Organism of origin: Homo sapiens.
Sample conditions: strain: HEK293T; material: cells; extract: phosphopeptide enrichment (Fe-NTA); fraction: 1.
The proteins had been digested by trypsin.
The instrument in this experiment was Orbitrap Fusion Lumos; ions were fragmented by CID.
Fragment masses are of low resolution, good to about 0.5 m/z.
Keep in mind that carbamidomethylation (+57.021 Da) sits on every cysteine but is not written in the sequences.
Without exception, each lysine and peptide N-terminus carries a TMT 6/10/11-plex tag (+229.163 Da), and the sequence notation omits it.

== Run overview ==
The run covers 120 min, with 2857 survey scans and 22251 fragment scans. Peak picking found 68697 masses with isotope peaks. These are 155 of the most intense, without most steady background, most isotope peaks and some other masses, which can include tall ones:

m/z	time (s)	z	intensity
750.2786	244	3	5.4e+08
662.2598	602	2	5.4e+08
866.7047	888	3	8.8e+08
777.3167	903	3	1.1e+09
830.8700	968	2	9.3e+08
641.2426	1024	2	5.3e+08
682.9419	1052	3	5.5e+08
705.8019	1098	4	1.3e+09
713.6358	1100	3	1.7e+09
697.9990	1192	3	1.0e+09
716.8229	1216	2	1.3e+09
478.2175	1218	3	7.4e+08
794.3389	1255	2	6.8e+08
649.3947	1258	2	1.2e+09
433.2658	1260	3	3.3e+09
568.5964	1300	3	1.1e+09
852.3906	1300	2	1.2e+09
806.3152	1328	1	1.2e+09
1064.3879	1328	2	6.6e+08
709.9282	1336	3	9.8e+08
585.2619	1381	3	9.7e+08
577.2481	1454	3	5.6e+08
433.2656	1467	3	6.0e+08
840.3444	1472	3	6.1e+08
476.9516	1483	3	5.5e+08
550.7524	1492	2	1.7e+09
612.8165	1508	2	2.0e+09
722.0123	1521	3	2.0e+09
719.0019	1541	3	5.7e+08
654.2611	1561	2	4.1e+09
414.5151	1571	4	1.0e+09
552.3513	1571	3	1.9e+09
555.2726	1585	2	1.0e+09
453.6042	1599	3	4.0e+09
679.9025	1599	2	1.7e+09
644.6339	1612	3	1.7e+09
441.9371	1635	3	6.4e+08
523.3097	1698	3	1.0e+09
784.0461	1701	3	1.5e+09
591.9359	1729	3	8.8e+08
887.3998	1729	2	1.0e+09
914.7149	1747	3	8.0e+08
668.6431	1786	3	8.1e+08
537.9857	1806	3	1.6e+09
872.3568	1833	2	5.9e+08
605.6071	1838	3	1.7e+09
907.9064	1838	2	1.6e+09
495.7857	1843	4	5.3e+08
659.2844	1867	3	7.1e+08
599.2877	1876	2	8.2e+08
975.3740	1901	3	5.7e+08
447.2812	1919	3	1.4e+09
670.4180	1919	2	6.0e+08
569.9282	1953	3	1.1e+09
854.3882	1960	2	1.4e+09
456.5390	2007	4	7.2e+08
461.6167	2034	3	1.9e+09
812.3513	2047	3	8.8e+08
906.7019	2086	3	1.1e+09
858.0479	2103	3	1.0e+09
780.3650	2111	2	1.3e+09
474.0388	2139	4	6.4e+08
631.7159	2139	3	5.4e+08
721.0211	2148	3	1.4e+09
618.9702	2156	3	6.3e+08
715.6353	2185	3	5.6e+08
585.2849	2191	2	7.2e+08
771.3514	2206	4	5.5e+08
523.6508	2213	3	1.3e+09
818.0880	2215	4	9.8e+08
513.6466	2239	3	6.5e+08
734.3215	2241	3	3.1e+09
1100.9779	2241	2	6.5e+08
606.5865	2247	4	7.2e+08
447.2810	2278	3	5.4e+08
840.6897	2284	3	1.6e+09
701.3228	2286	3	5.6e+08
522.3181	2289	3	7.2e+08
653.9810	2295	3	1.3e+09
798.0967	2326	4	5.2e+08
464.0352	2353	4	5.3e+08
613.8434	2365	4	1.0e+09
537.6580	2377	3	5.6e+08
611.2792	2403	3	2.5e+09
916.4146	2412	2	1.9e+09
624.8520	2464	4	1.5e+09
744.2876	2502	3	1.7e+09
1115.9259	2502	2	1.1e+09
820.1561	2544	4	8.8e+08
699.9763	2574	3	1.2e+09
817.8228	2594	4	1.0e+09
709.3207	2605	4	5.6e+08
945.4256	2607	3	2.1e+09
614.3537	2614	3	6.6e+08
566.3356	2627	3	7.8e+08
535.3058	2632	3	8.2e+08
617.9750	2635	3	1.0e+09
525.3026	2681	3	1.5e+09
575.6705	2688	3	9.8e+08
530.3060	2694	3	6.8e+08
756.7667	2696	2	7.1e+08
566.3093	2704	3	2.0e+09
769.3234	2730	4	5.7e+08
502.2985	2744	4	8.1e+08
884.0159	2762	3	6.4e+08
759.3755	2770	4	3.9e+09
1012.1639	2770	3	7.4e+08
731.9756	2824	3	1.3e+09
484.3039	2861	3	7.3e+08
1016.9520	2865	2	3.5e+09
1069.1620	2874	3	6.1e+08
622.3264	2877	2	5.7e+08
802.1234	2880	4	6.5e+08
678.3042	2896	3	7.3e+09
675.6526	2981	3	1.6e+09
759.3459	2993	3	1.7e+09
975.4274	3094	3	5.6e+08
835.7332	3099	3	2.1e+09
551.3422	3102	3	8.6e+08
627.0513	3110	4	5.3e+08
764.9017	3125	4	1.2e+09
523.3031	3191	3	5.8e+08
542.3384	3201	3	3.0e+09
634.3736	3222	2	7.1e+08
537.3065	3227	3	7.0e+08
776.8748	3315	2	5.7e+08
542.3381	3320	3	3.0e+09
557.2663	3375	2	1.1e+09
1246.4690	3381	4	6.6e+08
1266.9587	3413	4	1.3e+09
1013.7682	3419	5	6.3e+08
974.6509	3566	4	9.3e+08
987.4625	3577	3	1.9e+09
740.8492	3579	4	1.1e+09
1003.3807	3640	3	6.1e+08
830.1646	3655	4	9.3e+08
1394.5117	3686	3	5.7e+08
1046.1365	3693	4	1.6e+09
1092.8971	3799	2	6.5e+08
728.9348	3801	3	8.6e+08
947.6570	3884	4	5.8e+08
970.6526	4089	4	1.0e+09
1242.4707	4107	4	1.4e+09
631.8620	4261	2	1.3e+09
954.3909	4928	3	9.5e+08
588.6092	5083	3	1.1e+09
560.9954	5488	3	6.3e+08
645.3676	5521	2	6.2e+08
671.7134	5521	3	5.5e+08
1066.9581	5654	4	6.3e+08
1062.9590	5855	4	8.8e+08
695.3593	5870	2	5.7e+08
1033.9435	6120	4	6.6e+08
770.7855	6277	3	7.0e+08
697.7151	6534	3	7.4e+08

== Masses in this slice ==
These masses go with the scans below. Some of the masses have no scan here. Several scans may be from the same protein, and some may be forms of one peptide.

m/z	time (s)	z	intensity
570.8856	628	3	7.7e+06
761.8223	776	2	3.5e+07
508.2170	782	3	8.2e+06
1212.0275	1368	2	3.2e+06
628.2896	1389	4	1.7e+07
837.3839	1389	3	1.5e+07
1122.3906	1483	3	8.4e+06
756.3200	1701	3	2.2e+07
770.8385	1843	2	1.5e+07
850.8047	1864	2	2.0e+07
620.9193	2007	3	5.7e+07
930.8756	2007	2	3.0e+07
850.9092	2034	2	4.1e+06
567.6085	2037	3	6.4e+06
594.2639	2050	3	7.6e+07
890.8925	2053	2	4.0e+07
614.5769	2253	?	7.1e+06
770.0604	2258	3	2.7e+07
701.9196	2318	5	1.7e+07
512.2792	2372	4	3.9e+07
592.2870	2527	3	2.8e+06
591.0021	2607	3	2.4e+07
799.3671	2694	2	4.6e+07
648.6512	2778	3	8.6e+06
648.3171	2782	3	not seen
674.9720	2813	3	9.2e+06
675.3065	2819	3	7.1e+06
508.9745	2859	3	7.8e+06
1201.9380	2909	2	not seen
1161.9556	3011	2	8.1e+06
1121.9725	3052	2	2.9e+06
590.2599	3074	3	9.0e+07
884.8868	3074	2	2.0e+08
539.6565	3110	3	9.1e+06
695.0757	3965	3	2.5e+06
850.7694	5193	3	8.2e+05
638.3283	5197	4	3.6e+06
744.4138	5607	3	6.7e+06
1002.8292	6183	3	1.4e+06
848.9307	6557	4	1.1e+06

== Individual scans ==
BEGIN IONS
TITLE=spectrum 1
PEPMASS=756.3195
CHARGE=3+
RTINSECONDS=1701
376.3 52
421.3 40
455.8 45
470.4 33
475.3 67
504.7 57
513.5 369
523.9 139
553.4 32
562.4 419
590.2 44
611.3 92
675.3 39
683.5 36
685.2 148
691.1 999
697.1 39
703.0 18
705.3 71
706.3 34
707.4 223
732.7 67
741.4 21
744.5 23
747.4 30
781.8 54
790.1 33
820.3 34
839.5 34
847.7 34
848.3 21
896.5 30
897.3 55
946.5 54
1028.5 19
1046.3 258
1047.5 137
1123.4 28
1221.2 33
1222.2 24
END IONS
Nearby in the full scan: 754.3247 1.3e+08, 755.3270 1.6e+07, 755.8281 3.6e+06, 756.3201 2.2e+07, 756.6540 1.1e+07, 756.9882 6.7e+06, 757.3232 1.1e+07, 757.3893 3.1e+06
Explained peaks: 562.4 is b7-H3PO4++, 1046.3 is y7, 523.9 is y7++, 1047.5 is y7 M+1, 611.3 is b7++, 705.3 is y4, 732.7 is b10-H3PO4++, 504.7 is b6-H3PO4++, 897.3 is b13-H3PO4++, 781.8 is b10++, 376.3 is y1, 590.2 is y3, 421.3 is b5-H3PO4++, 675.3 is b9-H3PO4++, 820.3 is y5, 839.5 is b11++, 706.3 is y4 M+1, 847.7 is b12-H3PO4++, 790.1 is b11-H3PO4++, 1221.2 is b7, 1123.4 is b7-H3PO4, 1222.2 is b7 M+1
Putative peptide: ES(+79.97)RQES(+79.97)DPEDDDVK
Chance of being right: 0.99

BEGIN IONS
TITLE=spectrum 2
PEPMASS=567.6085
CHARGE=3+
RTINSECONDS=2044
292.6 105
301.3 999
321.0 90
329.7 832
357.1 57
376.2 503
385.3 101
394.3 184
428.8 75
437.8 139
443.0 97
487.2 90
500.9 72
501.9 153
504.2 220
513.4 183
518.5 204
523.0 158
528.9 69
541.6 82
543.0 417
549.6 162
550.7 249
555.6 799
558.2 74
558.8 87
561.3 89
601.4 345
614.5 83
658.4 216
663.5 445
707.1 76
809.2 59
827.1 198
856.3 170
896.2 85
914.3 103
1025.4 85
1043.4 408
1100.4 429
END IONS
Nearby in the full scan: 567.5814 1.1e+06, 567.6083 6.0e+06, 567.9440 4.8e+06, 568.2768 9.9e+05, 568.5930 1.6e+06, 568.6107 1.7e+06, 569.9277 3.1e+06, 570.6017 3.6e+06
Explained peaks: 301.3 is a1 or y3++, 329.7 is y4++, 376.2 is y1, 663.5 is b10++, 1100.4 is b8, 1043.4 is b7, 601.4 is y3, 550.7 is b8++, 504.2 is y2, 658.4 is y4, 394.3 is y5++, 513.4 is b7-H2O++ or b3-H3PO4, 501.9 is b8-H3PO4++, 437.8 is y6++, 914.3 is b6, 385.3 is y5-H2O++, 487.2 is y2-NH3, 1025.4 is b7-H2O, 614.5 is b10-H3PO4++, 541.6 is b8-H2O++, 428.8 is y6-H2O++, 809.2 is b5-H2O
Putative peptide: VS(+79.97)DSESEGPQK
Chance of being right: 0.85
Alternative assignments: VSDS(+79.97)ESEGPQK (0.10)
Localization is not certain.

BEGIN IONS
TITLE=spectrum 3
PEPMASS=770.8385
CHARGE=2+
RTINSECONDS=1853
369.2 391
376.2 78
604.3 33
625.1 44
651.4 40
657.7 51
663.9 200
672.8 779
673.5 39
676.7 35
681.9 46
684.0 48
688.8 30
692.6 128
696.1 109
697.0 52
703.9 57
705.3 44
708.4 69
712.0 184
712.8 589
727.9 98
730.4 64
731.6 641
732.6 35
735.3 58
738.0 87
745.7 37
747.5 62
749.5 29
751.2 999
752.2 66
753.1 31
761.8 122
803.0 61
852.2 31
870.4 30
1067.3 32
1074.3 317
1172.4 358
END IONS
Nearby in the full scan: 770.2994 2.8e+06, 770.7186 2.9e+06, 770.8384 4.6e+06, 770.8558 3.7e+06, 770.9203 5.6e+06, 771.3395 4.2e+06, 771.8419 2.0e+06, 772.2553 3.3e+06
Explained peaks: 369.2 is y3, 1172.4 is b8, 1074.3 is b8-H3PO4, 712.0 is b4, 761.8 is precursor-H2O++, 625.1 is b3
Putative peptide: IS(+79.97)DSESEDPPR
Chance of being right: 0.35
Alternative assignments: ISDSES(+79.97)EDPPR (0.35); ISDS(+79.97)ESEDPPR (0.15)
Localization is not certain.

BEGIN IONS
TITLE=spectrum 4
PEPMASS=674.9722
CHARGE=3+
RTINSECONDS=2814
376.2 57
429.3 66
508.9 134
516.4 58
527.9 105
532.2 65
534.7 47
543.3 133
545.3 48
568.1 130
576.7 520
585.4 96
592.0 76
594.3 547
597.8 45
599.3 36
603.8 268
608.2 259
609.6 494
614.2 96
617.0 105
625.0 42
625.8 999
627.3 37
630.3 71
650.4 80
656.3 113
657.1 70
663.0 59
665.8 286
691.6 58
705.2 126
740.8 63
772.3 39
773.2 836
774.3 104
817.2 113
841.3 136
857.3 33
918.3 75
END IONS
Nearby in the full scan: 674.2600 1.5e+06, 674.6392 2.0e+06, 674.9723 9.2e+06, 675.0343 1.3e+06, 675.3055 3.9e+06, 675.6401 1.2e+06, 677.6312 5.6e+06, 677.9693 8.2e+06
Explained peaks: 625.8 is y8++, 773.2 is b5, 576.7 is y8-H3PO4++ or y7++, 543.3 is y2, 705.2 is b10++, 656.3 is b10-H3PO4++, 774.3 is b5 M+1, 614.2 is y3, 592.0 is b9-H3PO4++, 429.3 is y5++, 740.8 is b11++, 516.4 is y3-H3PO4, 376.2 is y1, 545.3 is b3, 534.7 is b8-H3PO4++, 857.3 is y5
Putative peptide: VESVEPS(+79.97)ENEAS(+79.97)K
Chance of being right: 0.99

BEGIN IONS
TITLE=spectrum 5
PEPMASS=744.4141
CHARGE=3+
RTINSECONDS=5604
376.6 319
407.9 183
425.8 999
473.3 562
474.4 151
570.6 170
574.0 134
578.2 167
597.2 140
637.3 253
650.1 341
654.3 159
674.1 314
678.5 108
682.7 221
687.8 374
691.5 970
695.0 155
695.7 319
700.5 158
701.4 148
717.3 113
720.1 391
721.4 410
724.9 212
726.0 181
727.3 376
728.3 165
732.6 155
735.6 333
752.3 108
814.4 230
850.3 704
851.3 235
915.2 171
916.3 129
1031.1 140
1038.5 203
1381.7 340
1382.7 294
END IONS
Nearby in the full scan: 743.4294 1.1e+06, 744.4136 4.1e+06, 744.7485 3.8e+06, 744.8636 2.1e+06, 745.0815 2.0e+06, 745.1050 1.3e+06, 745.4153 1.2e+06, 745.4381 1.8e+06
Explained peaks: 425.8 is y5++, 691.5 is b11++, 850.3 is y5, 473.3 is y2, 1381.7 is b11, 695.7 is y10++, 674.1 is b4, 1382.7 is b11 M+1, 637.3 is y3-NH3, 851.3 is y5 M+1, 814.4 is a6, 1038.5 is b8, 570.6 is b9++, 654.3 is y3, 474.4 is y2 M+1, 597.2 is y8++, 717.3 is a5, 752.3 is y5-H3PO4
Putative peptide: MVITAPPVTNQPVT(+79.97)PK
Chance of being right: 0.99

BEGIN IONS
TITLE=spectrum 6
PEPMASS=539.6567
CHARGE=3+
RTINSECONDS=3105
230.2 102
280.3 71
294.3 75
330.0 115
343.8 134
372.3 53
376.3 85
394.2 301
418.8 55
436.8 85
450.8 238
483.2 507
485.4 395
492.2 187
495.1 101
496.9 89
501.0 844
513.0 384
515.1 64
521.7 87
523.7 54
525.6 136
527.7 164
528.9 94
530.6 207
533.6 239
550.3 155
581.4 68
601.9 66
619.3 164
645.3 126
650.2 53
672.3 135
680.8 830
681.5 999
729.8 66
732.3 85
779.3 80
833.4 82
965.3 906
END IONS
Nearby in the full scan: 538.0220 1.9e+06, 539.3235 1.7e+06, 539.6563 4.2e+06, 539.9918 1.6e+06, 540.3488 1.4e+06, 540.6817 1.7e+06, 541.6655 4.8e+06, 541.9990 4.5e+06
Explained peaks: 485.4 is b5-H3PO4++, 394.2 is b3++, 450.8 is b4++, 619.3 is y4-H3PO4, 550.3 is y3, 525.6 is b5-H2O++, 343.8 is b2++, 376.3 is y1, 294.3 is b1++
Putative peptide: KVTLS(+79.97)SSK
Chance of being right: 0.98

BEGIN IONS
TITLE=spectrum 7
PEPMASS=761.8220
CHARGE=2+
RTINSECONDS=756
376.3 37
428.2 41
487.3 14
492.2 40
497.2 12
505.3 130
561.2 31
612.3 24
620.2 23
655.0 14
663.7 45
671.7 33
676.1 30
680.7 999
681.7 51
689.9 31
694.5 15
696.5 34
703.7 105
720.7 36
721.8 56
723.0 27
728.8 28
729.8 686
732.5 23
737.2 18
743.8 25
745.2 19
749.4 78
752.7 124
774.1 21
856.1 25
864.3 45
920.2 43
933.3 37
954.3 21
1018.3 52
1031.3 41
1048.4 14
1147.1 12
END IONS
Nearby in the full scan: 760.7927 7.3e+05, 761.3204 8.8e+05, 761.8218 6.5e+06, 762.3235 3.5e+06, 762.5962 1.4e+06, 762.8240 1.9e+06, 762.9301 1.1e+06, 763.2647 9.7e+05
Explained peaks: 505.3 is y2, 752.7 is precursor-H2O++, 749.4 is y4, 1018.3 is b6, 864.3 is y5, 920.2 is b6-H3PO4, 492.2 is b2, 933.3 is y6-H3PO4, 376.3 is y1, 561.2 is b3-H3PO4, 676.1 is b4-H3PO4, 620.2 is y3, 1048.4 is y7-H3PO4, 487.3 is y2-H2O
Putative peptide: M(+15.99)DS(+79.97)DEDEK
Chance of being right: 0.99

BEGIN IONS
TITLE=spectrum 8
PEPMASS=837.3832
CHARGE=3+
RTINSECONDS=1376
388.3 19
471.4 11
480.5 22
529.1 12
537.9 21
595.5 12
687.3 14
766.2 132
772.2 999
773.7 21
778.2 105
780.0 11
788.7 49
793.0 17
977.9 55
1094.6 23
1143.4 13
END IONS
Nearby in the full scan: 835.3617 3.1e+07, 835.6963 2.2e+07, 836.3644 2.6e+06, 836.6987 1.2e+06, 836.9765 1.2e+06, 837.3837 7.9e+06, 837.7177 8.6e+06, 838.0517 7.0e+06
Explained peaks: 480.5 is y6-H3PO4++, 537.9 is y7-H3PO4++
Putative peptide: QKPES(+79.97)DDDS(+79.97)DRENK
Chance of being right: 0.90

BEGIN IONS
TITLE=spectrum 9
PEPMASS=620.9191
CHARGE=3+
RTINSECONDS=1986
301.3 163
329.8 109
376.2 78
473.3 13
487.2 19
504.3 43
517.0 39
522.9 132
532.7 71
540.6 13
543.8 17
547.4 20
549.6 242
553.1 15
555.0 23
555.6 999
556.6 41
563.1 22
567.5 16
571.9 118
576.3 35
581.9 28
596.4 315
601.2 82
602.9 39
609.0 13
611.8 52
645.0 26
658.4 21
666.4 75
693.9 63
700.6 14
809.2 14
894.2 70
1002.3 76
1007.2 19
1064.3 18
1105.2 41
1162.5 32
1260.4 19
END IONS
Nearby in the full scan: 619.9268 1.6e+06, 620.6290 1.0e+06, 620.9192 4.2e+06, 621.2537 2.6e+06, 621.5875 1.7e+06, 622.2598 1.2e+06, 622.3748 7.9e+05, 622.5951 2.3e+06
Compared with scan 2, the neutral mass is about 159.93 Da heavier. Shared peaks include scan 2's y1, y2, y3, y4 and y4++. Shifted by that mass: that scan's b8 to 1260.4.
Explained peaks: 301.3 is a1 or y3++, 329.8 is y4++, 601.2 is y3, 376.2 is y1, 504.3 is y2, 1105.2 is b7-H3PO4, 1162.5 is b8-H3PO4, 581.9 is b8-H3PO4++, 658.4 is y4, 1260.4 is b8, 809.2 is b5-H3PO4
Putative peptide: VS(+79.97)DS(+79.97)ES(+79.97)EGPQK
Chance of being right: 0.95

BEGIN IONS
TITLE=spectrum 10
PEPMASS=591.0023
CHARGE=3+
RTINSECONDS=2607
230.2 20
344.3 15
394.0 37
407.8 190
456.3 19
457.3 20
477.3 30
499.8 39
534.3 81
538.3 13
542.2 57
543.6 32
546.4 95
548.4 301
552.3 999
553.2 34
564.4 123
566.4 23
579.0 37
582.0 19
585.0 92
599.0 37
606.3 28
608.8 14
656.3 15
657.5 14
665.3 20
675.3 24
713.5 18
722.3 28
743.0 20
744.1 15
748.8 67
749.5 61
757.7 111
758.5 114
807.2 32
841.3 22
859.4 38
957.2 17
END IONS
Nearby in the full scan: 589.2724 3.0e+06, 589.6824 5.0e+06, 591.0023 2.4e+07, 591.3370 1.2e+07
Explained peaks: 407.8 is b3++, 585.0 is precursor-H2O+++, 534.3 is b6-H3PO4++, 499.8 is b5++, 859.4 is y6-H3PO4, 599.0 is b7-H3PO4++, 477.3 is y2, 606.3 is y3, 675.3 is y4-H3PO4
Putative peptide: NLKPSS(+79.97)ETK
Chance of being right: 0.90
Alternative assignments: NLKPS(+79.97)SETK (0.10)
Localization is not certain.

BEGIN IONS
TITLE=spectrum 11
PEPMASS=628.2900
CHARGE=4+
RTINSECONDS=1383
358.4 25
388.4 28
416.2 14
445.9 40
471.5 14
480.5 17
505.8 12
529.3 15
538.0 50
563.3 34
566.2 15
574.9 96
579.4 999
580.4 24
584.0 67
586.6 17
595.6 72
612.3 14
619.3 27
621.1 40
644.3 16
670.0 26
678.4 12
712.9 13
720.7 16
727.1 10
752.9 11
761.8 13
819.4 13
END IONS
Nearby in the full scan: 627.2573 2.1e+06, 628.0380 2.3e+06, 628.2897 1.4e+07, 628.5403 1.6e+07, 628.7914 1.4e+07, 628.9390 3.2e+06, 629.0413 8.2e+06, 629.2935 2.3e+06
Explained peaks: 579.4 is b10+++, 595.6 is y8-H3PO4++, 538.0 is y7-H3PO4++, 445.9 is y5++, 621.1 is b7-H3PO4++, 563.3 is b6-H3PO4++, 388.4 is y4++, 619.3 is y3, 670.0 is b7++
Putative peptide: QKPES(+79.97)DDDS(+79.97)DRENK
Chance of being right: 0.99

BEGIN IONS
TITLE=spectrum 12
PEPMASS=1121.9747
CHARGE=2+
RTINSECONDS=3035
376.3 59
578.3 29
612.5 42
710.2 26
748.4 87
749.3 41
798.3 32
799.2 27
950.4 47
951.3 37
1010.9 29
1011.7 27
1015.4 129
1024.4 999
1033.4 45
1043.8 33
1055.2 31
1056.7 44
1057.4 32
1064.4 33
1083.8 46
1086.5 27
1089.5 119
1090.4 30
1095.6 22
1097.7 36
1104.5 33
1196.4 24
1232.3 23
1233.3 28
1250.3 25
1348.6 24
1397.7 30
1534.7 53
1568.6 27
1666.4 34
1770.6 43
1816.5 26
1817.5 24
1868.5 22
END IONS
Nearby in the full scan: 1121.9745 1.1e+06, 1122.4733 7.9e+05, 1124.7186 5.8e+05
Explained peaks: 748.4 is y5, 376.3 is y1, 950.4 is y7, 612.5 is b4-H3PO4, 749.3 is y5 M+1, 798.3 is b6-H3PO4, 1397.7 is b11-H3PO4, 578.3 is y3, 710.2 is b4, 1816.5 is y15-H3PO4, 1817.5 is y15-H3PO4 M+1, 1232.3 is y9
Putative peptide: VVS(+79.97)DADDS(+79.97)DSDAVSDK
Chance of being right: 0.75
Alternative assignments: VVS(+79.97)DADDSDS(+79.97)DAVSDK (0.15)
Localization is not certain.

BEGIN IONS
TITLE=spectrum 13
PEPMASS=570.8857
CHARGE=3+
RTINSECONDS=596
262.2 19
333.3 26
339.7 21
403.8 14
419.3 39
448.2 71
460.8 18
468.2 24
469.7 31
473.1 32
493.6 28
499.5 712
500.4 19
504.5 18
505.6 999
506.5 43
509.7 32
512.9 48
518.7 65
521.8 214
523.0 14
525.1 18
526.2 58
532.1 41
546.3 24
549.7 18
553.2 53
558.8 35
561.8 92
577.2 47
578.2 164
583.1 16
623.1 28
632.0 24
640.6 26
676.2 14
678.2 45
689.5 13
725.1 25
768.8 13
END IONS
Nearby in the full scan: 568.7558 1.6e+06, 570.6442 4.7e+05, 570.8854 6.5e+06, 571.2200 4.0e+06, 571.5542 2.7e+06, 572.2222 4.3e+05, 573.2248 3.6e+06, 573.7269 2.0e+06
Explained peaks: 448.2 is y4, 518.7 is b8-H3PO4++, 577.2 is y5, 678.2 is y6, 333.3 is y3, 468.2 is b7-H3PO4++, 339.7 is y6++
Putative peptide: GPAS(+79.97)DS(+79.97)ETEDASR
Chance of being right: 0.90

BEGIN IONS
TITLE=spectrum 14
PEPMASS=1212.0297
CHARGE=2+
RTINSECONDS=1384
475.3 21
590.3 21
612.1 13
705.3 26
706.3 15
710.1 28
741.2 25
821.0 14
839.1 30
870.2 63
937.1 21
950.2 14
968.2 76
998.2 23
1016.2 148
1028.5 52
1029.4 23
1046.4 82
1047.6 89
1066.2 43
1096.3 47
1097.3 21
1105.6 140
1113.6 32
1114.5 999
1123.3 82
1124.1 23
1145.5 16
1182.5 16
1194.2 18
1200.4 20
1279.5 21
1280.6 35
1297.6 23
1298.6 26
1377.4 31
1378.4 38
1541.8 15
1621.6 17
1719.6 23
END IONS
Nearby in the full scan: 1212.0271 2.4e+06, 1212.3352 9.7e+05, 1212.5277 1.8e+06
Compared with scan 1, this peptide measures about 156.11 Da heavier. The peaks in common include scan 1's y3, y4 and y7. Shifted by that mass: scan 1's b7 to 1377.4 (b8 here).
Explained peaks: 1046.4 is y7, 1028.5 is y7-H2O, 1377.4 is b8, 705.3 is y4, 1279.5 is b8-H3PO4, 475.3 is y2, 590.3 is y3, 706.3 is y4 M+1
Putative peptide: RES(+79.97)RQES(+79.97)DPEDDDVK
Chance of being right: 0.90

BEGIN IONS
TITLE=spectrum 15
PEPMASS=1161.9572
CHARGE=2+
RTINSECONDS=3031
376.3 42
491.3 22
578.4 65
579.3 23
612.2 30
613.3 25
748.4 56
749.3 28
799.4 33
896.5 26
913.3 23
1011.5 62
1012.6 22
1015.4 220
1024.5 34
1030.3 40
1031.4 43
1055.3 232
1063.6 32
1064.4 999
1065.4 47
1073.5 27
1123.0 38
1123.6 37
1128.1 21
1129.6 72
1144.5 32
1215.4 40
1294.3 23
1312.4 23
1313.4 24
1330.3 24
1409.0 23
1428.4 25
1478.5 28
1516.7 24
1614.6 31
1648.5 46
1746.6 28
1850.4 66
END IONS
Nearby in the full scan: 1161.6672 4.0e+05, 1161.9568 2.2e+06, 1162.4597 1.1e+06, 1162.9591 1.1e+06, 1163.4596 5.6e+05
Explained peaks: 578.4 is y3, 1011.5 is b7, 748.4 is y5, 376.3 is y1, 1030.3 is y7, 612.2 is b4-H3PO4, 749.3 is y5 M+1, 896.5 is b6, 913.3 is b7-H3PO4, 579.3 is y3 M+1, 1312.4 is y9, 1012.6 is b7 M+1, 491.3 is y2
Putative peptide: VVS(+79.97)DADDS(+79.97)DS(+79.97)DAVSDK
Chance of being right: 0.75
Alternative assignments: something unlisted (0.25)

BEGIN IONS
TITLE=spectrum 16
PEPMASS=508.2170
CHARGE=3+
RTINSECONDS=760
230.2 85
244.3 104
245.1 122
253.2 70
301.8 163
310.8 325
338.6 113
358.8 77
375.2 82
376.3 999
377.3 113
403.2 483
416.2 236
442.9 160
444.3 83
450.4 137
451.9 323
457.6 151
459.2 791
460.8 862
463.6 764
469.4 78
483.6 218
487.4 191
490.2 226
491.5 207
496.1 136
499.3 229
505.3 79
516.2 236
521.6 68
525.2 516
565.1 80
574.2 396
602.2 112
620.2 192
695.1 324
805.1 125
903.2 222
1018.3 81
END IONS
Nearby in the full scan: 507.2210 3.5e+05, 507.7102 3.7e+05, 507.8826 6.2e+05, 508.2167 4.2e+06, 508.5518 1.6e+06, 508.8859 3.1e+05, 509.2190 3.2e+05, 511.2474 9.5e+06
The same neutral mass as scan 7, in a different charge state and at about the same time. The peaks in common include that scan's b6, y1, y2 and y3.
Explained peaks: 376.3 is y1, 460.8 is b6-H3PO4++, 525.2 is b7-H3PO4++, 403.2 is b5-H3PO4++, 310.8 is y3++, 451.9 is b5++, 516.2 is y6++, 903.2 is b5, 620.2 is y3, 805.1 is b5-H3PO4, 338.6 is b4-H3PO4++, 377.3 is y1 M+1, 602.2 is y3-H2O, 375.2 is y4++, 1018.3 is b6, 505.3 is y2, 253.2 is y2++
Putative peptide: M(+15.99)DS(+79.97)DEDEK
Chance of being right: 0.99

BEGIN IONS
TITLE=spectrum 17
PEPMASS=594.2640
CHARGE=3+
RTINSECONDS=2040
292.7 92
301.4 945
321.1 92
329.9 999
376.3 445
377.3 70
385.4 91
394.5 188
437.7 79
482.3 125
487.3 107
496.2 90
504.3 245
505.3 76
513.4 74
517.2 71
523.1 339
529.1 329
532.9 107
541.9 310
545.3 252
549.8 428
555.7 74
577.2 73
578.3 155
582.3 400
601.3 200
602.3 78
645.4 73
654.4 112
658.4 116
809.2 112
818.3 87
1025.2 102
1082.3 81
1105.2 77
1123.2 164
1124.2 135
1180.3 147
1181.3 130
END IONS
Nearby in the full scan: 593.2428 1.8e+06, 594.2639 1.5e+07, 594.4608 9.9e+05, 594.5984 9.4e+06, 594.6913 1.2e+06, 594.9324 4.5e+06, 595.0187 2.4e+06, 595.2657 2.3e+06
Relative to scan 9, this peptide measures about 79.97 Da lighter. Recurring here: that scan's y1, y2, y3, y4 and y4++. Shifted by that mass: that scan's b8 to 1180.3.
Explained peaks: 329.9 is y4++, 301.4 is y3++ or a1, 376.3 is y1, 541.9 is b8-H3PO4++, 504.3 is y2, 601.3 is y3, 394.5 is y5++, 1180.3 is b8, 1181.3 is b8 M+1, 658.4 is y4, 654.4 is b10-H3PO4++, 487.3 is y2-NH3, 385.4 is y5-H2O++, 496.2 is b2, 437.7 is y6++, 602.3 is y3 M+1, 505.3 is y2 M+1, 377.3 is y1 M+1
Putative peptide: VS(+79.97)DS(+79.97)ESEGPQK
Chance of being right: 0.98

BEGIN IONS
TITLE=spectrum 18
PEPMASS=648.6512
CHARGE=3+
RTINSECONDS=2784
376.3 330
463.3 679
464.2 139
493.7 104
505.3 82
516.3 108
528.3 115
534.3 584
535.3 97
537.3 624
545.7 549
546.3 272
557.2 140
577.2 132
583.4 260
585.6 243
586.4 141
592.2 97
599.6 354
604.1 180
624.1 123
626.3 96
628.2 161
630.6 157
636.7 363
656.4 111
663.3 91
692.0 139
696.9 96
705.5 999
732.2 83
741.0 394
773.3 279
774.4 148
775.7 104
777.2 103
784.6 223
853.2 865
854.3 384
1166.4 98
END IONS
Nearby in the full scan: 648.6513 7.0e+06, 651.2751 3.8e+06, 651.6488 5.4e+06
Explained peaks: 705.5 is b10++, 463.3 is y2, 537.3 is y7++, 534.3 is y3, 741.0 is b11++, 376.3 is y1, 773.3 is b5, 585.6 is y8++, 784.6 is b12++, 774.4 is b5 M+1, 464.2 is y2 M+1, 692.0 is b11-H3PO4++, 528.3 is y7-H2O++ or b3-NH3, 656.4 is b10-H3PO4++, 516.3 is y3-H2O, 1166.4 is b8, 535.3 is y3 M+1, 626.3 is b4-H2O, 663.3 is y4
Putative peptide: VESVEPS(+79.97)ENEASK at M+1
Chance of being right: 0.55
Alternative assignments: VES(+79.97)VEPSENEASK at M+1 (0.45)
Localization is not certain.

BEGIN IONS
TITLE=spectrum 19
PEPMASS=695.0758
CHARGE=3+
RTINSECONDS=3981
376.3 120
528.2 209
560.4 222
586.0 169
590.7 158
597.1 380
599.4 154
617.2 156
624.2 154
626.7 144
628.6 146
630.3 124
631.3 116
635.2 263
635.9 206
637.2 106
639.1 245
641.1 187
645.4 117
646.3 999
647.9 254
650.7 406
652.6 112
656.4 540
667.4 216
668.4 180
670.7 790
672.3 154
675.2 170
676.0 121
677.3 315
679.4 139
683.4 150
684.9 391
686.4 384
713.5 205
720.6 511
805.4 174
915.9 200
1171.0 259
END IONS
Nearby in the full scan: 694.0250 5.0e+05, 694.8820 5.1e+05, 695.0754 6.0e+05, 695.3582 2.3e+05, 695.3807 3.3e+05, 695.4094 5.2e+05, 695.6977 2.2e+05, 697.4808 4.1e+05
Explained peaks: 656.4 is a2, 720.6 is b10++, 684.9 is b9++, 635.2 is b8++, 667.4 is b2-NH3, 805.4 is b12-H3PO4++, 586.0 is b7++, 599.4 is y9-H2O++, 376.3 is y1
Putative peptide: KPALQSSVVATS(+79.97)K
Chance of being right: 0.75
Alternative assignments: KPALQSSVVAT(+79.97)SK (0.20)
Localization is not certain.

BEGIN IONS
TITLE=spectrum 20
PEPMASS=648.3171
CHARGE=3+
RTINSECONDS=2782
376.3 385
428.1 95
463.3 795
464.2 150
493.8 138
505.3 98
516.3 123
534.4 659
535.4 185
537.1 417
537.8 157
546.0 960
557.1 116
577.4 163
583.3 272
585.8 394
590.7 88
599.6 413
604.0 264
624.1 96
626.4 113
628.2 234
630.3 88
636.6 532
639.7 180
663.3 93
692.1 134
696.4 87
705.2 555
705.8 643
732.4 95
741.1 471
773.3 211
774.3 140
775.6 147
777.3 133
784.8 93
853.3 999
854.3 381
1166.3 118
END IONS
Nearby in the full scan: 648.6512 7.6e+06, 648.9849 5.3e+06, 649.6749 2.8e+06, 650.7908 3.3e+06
Against scan 4, this peptide measures about 79.97 Da lighter. Recurring here: scan 4's b10++, b11++ and y1. Moved by the same mass: scan 4's y2 to 463.3, y3 to 534.4, y5 to 777.3.
Explained peaks: 853.3 is b5, 546.0 is y8++, 463.3 is y2, 534.4 is y3, 705.2 is b10++, 741.1 is b11++, 376.3 is y1, 854.3 is b5 M+1, 535.4 is y3 M+1, 464.2 is y2 M+1, 692.1 is b11-H3PO4++, 777.3 is y5, 516.3 is y3-H2O, 1166.3 is b8, 626.4 is b4-H3PO4, 663.3 is y4, 784.8 is b12++, 696.4 is b10-H2O++ or a4
Putative peptide: VES(+79.97)VEPSENEASK
Chance of being right: 0.65
Alternative assignments: VESVEPS(+79.97)ENEASK (0.35)
Localization is not certain.

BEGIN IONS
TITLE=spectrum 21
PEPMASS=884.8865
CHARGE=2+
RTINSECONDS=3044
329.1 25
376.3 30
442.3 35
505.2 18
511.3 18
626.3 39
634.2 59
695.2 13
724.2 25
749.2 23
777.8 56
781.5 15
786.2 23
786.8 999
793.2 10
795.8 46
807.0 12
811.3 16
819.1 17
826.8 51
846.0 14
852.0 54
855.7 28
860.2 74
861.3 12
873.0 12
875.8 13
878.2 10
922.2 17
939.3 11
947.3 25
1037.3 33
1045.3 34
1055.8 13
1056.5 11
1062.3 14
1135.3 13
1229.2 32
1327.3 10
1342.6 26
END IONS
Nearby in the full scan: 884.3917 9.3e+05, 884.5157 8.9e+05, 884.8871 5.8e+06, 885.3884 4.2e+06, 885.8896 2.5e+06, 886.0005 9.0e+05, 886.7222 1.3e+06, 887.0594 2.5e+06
Explained peaks: 860.2 is y5-H2O, 634.2 is y3, 626.3 is b4-H3PO4, 442.3 is b2, 1045.3 is y6, 1037.3 is b7-H3PO4, 1229.2 is y8-H3PO4, 376.3 is y1, 1342.6 is y9-H3PO4, 947.3 is y6-H3PO4, 329.1 is b1, 724.2 is b4, 749.2 is y4, 511.3 is b3-H3PO4, 505.2 is y2, 1062.3 is y7-H3PO4, 793.2 is b5-H3PO4
Putative peptide: VLS(+79.97)DS(+79.97)EDEEK
Chance of being right: 0.99

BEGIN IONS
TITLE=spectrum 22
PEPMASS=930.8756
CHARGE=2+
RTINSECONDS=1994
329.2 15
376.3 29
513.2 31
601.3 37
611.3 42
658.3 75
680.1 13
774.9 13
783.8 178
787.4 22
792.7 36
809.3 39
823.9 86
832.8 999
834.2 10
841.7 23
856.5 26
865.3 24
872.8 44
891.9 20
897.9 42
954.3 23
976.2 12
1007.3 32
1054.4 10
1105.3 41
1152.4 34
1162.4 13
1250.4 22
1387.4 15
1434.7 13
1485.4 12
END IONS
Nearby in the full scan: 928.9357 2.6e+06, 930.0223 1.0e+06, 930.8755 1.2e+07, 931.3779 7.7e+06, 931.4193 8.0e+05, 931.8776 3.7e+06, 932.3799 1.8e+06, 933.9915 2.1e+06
Same neutral mass as scan 9, at another charge and at about the same time. The peaks in common include scan 9's y1, y3 and y4.
Explained peaks: 658.3 is y4, 611.3 is b3, 1105.3 is b7-H3PO4, 809.3 is b5-H3PO4, 601.3 is y3, 1152.4 is y8-H3PO4, 513.2 is b3-H3PO4, 376.3 is y1, 856.5 is y6-H3PO4, 954.3 is y6, 1250.4 is y8, 787.4 is y5, 329.2 is b1, 1387.4 is b10-H3PO4, 680.1 is b4-H3PO4, 1162.4 is b8-H3PO4, 976.2 is b6-H3PO4, 1485.4 is b10
Putative peptide: VS(+79.97)DS(+79.97)ES(+79.97)EGPQK
Chance of being right: 0.98

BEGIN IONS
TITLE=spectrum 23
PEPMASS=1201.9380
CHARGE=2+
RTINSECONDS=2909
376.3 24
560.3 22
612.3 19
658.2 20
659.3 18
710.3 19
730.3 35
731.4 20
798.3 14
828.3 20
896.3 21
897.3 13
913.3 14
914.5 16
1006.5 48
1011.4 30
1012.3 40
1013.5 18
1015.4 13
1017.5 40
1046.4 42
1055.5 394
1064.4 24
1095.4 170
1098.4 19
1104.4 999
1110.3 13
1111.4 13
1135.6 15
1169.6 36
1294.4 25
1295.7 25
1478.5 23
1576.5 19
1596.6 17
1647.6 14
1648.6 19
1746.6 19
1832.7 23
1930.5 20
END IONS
Explained peaks: 1012.3 is y7-H3PO4, 730.3 is y5-H3PO4, 1011.4 is b7, 1294.4 is y9-H3PO4, 376.3 is y1, 560.3 is y3-H3PO4, 896.3 is b6, 731.4 is y5-H3PO4 M+1, 658.2 is y3, 710.3 is b4, 612.3 is b4-H3PO4, 1013.5 is y7-H3PO4 M+1, 659.3 is y4-H3PO4, 913.3 is b7-H3PO4, 1647.6 is b13-H3PO4, 798.3 is b6-H3PO4, 897.3 is b6 M+1
Putative peptide: VVS(+79.97)DADDS(+79.97)DS(+79.97)DAVS(+79.97)DK
Chance of being right: 0.85
Alternative assignments: something unlisted (0.15)

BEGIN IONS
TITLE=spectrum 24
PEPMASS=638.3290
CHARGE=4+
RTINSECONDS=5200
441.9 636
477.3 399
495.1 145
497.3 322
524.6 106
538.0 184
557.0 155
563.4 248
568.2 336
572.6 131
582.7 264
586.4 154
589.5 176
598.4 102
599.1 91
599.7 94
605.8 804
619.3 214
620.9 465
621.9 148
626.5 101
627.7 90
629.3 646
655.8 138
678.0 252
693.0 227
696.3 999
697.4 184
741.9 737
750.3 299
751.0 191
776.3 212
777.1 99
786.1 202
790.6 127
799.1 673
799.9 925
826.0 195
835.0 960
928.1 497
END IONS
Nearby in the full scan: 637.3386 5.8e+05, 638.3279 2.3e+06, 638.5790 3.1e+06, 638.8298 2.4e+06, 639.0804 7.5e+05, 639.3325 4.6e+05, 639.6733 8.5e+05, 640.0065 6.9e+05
Explained peaks: 696.3 is b5, 835.0 is y15++, 799.9 is y14++, 741.9 is y13++, 928.1 is y16++, 568.2 is b4, 497.3 is b3, 678.0 is y11++, 693.0 is y13-H3PO4++, 538.0 is y9++, 697.4 is b5 M+1, 557.0 is y15+++, 599.1 is b10++
Putative peptide: GPIAQWADGAIS(+79.97)PNGHRPQLR
Chance of being right: 0.90

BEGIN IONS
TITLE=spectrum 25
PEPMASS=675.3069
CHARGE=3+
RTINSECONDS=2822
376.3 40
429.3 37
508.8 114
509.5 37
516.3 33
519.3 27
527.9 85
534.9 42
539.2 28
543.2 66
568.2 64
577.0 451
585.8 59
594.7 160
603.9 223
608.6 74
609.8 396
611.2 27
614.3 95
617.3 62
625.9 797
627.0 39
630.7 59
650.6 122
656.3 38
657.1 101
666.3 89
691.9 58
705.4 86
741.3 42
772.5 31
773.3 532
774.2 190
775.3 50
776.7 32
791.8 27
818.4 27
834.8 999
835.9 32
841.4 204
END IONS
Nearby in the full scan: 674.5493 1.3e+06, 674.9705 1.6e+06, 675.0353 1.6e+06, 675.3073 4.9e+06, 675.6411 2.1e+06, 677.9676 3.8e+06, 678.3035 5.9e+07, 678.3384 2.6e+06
Explained peaks: 625.9 is y8++, 773.3 is b5, 577.0 is y7++ or y8-H3PO4++, 774.2 is b5 M+1, 614.3 is y3, 705.4 is b10++, 543.2 is y2, 691.9 is b11-H3PO4++, 534.9 is b8-H3PO4++, 376.3 is y1, 656.3 is b10-H3PO4++, 516.3 is y3-H3PO4, 519.3 is b7++
Putative peptide: VESVEPS(+79.97)ENEAS(+79.97)K at M+1
Chance of being right: 0.80
Alternative assignments: VES(+79.97)VEPSENEAS(+79.97)K at M+1 (0.05); something unlisted (0.15)
Localization is not certain.

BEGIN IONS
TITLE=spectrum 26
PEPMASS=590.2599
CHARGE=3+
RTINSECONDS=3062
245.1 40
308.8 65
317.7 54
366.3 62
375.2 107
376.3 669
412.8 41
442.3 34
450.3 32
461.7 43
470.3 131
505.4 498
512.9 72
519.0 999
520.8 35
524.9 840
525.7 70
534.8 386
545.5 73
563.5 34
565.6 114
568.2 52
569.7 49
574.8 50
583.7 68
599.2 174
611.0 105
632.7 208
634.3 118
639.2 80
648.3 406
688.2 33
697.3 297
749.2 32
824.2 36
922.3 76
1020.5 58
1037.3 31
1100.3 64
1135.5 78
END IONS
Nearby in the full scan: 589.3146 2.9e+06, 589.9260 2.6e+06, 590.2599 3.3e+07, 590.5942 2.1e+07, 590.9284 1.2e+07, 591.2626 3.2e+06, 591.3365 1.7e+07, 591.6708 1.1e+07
Same neutral mass as scan 21, in a different charge state and at about the same time. Shared peaks include scan 21's b2, y1, y2 and y3.
Explained peaks: 519.0 is b7-H3PO4++, 376.3 is y1, 505.4 is y2, 648.3 is b9-H3PO4++, 697.3 is b9++, 632.7 is b8++, 634.3 is y3, 375.2 is y4++, 1135.5 is b7, 583.7 is b8-H3PO4++, 1020.5 is b6, 317.7 is y3++, 568.2 is b7++, 461.7 is b6-H3PO4++, 442.3 is b2
Putative peptide: VLS(+79.97)DS(+79.97)EDEEK
Chance of being right: 0.99

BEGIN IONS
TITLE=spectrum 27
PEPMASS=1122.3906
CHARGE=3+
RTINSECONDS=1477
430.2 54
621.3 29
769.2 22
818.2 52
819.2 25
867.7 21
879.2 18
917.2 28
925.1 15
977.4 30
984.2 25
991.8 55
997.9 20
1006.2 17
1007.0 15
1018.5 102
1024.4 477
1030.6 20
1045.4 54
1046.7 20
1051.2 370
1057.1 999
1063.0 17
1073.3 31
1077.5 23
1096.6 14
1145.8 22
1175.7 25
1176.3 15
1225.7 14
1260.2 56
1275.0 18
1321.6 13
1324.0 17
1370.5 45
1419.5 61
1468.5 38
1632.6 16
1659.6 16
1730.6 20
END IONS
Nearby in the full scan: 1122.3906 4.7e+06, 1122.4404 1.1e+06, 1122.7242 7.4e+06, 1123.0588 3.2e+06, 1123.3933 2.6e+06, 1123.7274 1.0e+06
Explained peaks: 1419.5 is y24-H3PO4++, 430.2 is b2, 818.2 is y13++, 1370.5 is b10-NH3, 1468.5 is y24++, 977.4 is b7, 621.3 is y5, 1145.8 is y19-H3PO4++, 769.2 is y13-H3PO4++, 867.7 is y14++, 997.9 is y17-H3PO4++, 1730.6 is b13, 1632.6 is b13-H3PO4
Putative peptide: AEPPAS(+79.97)DS(+79.97)ENEDVNQHGS(+79.97)DS(+79.97)ESEETR
Chance of being right: 0.70
Alternative assignments: AEPPAS(+79.97)DS(+79.97)ENEDVNQHGS(+79.97)DSES(+79.97)EETR (0.05); something unlisted (0.25)
Localization is not certain.

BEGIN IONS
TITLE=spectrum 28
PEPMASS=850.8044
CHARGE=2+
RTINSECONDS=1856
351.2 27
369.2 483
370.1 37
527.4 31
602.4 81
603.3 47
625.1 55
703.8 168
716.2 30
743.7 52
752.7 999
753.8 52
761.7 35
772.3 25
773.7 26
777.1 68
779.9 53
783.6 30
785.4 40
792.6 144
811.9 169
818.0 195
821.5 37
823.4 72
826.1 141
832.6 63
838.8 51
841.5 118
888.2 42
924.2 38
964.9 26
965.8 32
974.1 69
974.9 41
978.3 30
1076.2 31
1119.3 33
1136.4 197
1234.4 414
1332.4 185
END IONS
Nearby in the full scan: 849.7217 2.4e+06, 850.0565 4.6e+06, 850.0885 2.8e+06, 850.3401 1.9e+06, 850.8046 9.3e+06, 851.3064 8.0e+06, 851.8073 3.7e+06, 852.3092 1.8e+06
Explained peaks: 369.2 is y3, 1234.4 is b8-H3PO4, 1332.4 is b8, 792.6 is b4, 841.5 is precursor-H2O++, 823.4 is b5-H3PO4, 625.1 is b3, 370.1 is y3 M+1, 1119.3 is b7-H3PO4, 1076.2 is y8, 527.4 is b3-H3PO4, 978.3 is y8-H3PO4, 351.2 is y3-H2O
Putative peptide: IS(+79.97)DS(+79.97)ES(+79.97)EDPPR
Chance of being right: 0.95

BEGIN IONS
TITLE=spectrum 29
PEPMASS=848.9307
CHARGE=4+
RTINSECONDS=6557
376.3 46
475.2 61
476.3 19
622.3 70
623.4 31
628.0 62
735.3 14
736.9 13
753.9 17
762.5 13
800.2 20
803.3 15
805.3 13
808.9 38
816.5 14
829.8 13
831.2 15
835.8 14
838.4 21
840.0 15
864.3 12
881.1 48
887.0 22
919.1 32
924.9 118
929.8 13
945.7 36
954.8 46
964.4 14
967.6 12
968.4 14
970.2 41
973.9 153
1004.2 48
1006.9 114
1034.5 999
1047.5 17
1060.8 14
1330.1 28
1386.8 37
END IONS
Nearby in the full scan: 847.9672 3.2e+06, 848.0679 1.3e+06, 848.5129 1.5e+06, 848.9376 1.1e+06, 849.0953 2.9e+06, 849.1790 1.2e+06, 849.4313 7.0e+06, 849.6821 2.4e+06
Explained peaks: 622.3 is y3, 475.2 is y2, 1004.2 is b15++, 376.3 is y1, 1386.8 is y10, 623.4 is y3 M+1, 476.3 is y2 M+1
Putative peptide: S(+79.97)VPNT(+79.97)PLRPNQQSVVNSSFSELFVK
Chance of being right: 0.65
Alternative assignments: SVPNT(+79.97)PLRPNQQS(+79.97)VVNSSFSELFVK (0.10); something unlisted (0.25)
Localization is not certain.

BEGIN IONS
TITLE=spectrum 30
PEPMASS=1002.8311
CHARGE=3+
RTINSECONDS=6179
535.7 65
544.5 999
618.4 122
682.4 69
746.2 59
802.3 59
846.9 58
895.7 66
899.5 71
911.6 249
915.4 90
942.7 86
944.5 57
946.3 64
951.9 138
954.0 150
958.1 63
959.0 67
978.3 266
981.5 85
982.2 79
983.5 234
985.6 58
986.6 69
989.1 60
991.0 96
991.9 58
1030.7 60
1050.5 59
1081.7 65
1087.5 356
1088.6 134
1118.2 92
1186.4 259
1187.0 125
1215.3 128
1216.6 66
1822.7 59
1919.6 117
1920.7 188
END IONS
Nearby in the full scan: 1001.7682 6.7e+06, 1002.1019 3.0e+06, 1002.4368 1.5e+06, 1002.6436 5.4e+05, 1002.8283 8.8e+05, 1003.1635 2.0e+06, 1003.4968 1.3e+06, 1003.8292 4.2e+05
Explained peaks: 544.5 is y7++, 1087.5 is y7, 1186.4 is b19-H2O++ or b19-NH3++, 911.6 is b15-H3PO4++, 951.9 is b15-H2O++ or b15-NH3++, 1088.6 is y7 M+1, 618.4 is y3, 1919.6 is b15, 915.4 is b7, 682.4 is y9++, 1216.6 is y8, 895.7 is b14++, 802.3 is b6, 746.2 is y4, 846.9 is b14-H3PO4++
Putative peptide: LGSSDILNYS(+79.97)GNLM(+15.99)EPPFQNQK
Chance of being right: 0.85
Alternative assignments: something unlisted (0.15)

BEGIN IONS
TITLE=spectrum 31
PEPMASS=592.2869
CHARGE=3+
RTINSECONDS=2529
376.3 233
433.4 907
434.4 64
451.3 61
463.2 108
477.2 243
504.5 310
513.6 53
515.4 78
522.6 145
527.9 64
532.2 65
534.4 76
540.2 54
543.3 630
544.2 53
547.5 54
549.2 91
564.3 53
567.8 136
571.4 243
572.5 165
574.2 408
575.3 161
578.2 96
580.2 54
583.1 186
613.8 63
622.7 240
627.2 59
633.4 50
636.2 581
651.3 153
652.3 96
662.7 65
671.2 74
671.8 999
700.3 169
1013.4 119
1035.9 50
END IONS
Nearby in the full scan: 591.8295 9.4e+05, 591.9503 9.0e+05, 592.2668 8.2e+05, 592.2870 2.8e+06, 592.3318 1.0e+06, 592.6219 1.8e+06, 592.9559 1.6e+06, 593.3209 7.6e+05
Explained peaks: 671.8 is b10++, 433.4 is y2, 636.2 is b9++, 504.5 is y3, 622.7 is b10-H3PO4++ or y9-NH3++, 376.3 is y1, 700.3 is b11++, 651.3 is b11-H3PO4++, 522.6 is b8-H3PO4++, 1013.4 is b7, 515.4 is b3, 434.4 is y2 M+1, 547.5 is y8++, 633.4 is y4
Putative peptide: TIAS(+79.97)DSEEEAGK
Chance of being right: 0.60
Alternative assignments: TIASDS(+79.97)EEEAGK (0.30); T(+79.97)IASDSEEEAGK (0.05)
Localization is not certain.

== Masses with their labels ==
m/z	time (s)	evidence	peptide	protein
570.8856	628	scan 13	GPAS(+79.97)DS(+79.97)ETEDASR	IWS1
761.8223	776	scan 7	M(+15.99)DS(+79.97)DEDEK	IWS1
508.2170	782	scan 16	M(+15.99)DS(+79.97)DEDEK	IWS1
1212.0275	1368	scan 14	RES(+79.97)RQES(+79.97)DPEDDDVK	PNN
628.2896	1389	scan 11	QKPES(+79.97)DDDS(+79.97)DRENK	IWS1
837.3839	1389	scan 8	QKPES(+79.97)DDDS(+79.97)DRENK	IWS1
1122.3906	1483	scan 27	AEPPAS(+79.97)DS(+79.97)ENEDVNQHGS(+79.97)DS(+79.97)ESEETR (uncertain)	IWS1, if the peptide is right
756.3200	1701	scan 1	ES(+79.97)RQES(+79.97)DPEDDDVK	PNN
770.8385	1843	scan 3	IS(+79.97)DSESEDPPR (site uncertain)	IWS1
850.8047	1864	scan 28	IS(+79.97)DS(+79.97)ES(+79.97)EDPPR	IWS1
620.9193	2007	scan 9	VS(+79.97)DS(+79.97)ES(+79.97)EGPQK	IWS1
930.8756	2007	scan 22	VS(+79.97)DS(+79.97)ES(+79.97)EGPQK	IWS1
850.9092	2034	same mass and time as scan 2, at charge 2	VS(+79.97)DSESEGPQK (site uncertain)	IWS1
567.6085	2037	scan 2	VS(+79.97)DSESEGPQK (site uncertain)	IWS1
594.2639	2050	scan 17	VS(+79.97)DS(+79.97)ESEGPQK	IWS1
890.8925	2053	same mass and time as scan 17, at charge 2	VS(+79.97)DS(+79.97)ESEGPQK	IWS1
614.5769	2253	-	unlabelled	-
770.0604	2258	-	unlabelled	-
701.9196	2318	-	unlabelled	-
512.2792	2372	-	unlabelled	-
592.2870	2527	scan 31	TIAS(+79.97)DSEEEAGK (site uncertain)	IWS1
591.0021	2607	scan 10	NLKPSS(+79.97)ETK (site uncertain)	WASHC2A (or a close relative)
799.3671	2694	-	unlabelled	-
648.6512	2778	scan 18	VESVEPS(+79.97)ENEASK at M+1 (site uncertain)	PNN
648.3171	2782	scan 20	VES(+79.97)VEPSENEASK (site uncertain)	PNN
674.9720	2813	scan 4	VESVEPS(+79.97)ENEAS(+79.97)K	PNN
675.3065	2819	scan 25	VESVEPS(+79.97)ENEAS(+79.97)K at M+1 (site uncertain)	PNN
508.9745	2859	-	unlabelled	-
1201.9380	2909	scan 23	VVS(+79.97)DADDS(+79.97)DS(+79.97)DAVS(+79.97)DK	IWS1
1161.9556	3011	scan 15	VVS(+79.97)DADDS(+79.97)DS(+79.97)DAVSDK (uncertain)	IWS1, if the peptide is right
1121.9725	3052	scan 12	VVS(+79.97)DADDS(+79.97)DSDAVSDK (site uncertain)	IWS1
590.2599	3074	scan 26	VLS(+79.97)DS(+79.97)EDEEK	IWS1 (or a close relative)
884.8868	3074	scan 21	VLS(+79.97)DS(+79.97)EDEEK	IWS1 (or a close relative)
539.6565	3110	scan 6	KVTLS(+79.97)SSK	WASHC2A
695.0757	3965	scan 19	KPALQSSVVATS(+79.97)K (site uncertain)	PNN
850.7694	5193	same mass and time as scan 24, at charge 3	GPIAQWADGAIS(+79.97)PNGHRPQLR	WASHC2A (or a close relative)
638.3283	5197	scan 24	GPIAQWADGAIS(+79.97)PNGHRPQLR	WASHC2A (or a close relative)
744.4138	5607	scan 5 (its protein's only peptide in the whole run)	MVITAPPVTNQPVT(+79.97)PK	TAF8 (rests on one peptide)
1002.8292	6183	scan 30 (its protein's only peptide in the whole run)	LGSSDILNYS(+79.97)GNLM(+15.99)EPPFQNQK	TXNDC9 (rests on one peptide)
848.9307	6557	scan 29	S(+79.97)VPNT(+79.97)PLRPNQQSVVNSSFSELFVK (uncertain)	TRIP11, if the peptide is right

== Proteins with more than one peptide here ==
- Scans 1, 4, 14, 18, 19, 20 and 25: 4 peptides of Pinin (PNN, Q9H307). These scans cover residues 94-121 and 411-423 of its 717 residues.
- Scans 2, 3, 7, 8, 9, 11, 12, 13, 16, 17, 21, 22, 23, 26, 28 and 31: 8 peptides of Protein IWS1 homolog (IWS1, Q96ST2). These scans cover residues 247-257, 299-322, 325-338, 375-382, 396-405, 413-428 and 435-446 of its 819 residues. 1 of the peptides could also come from a close relative. Scans 15 and 27 may belong here too.
- Scans 6, 10 and 24: 3 peptides of WASH complex subunit 2A (WASHC2A, Q641Q2). These scans cover residues 516-532 and 1064-1084 of its 1341 residues. 2 of the peptides could also come from a close relative.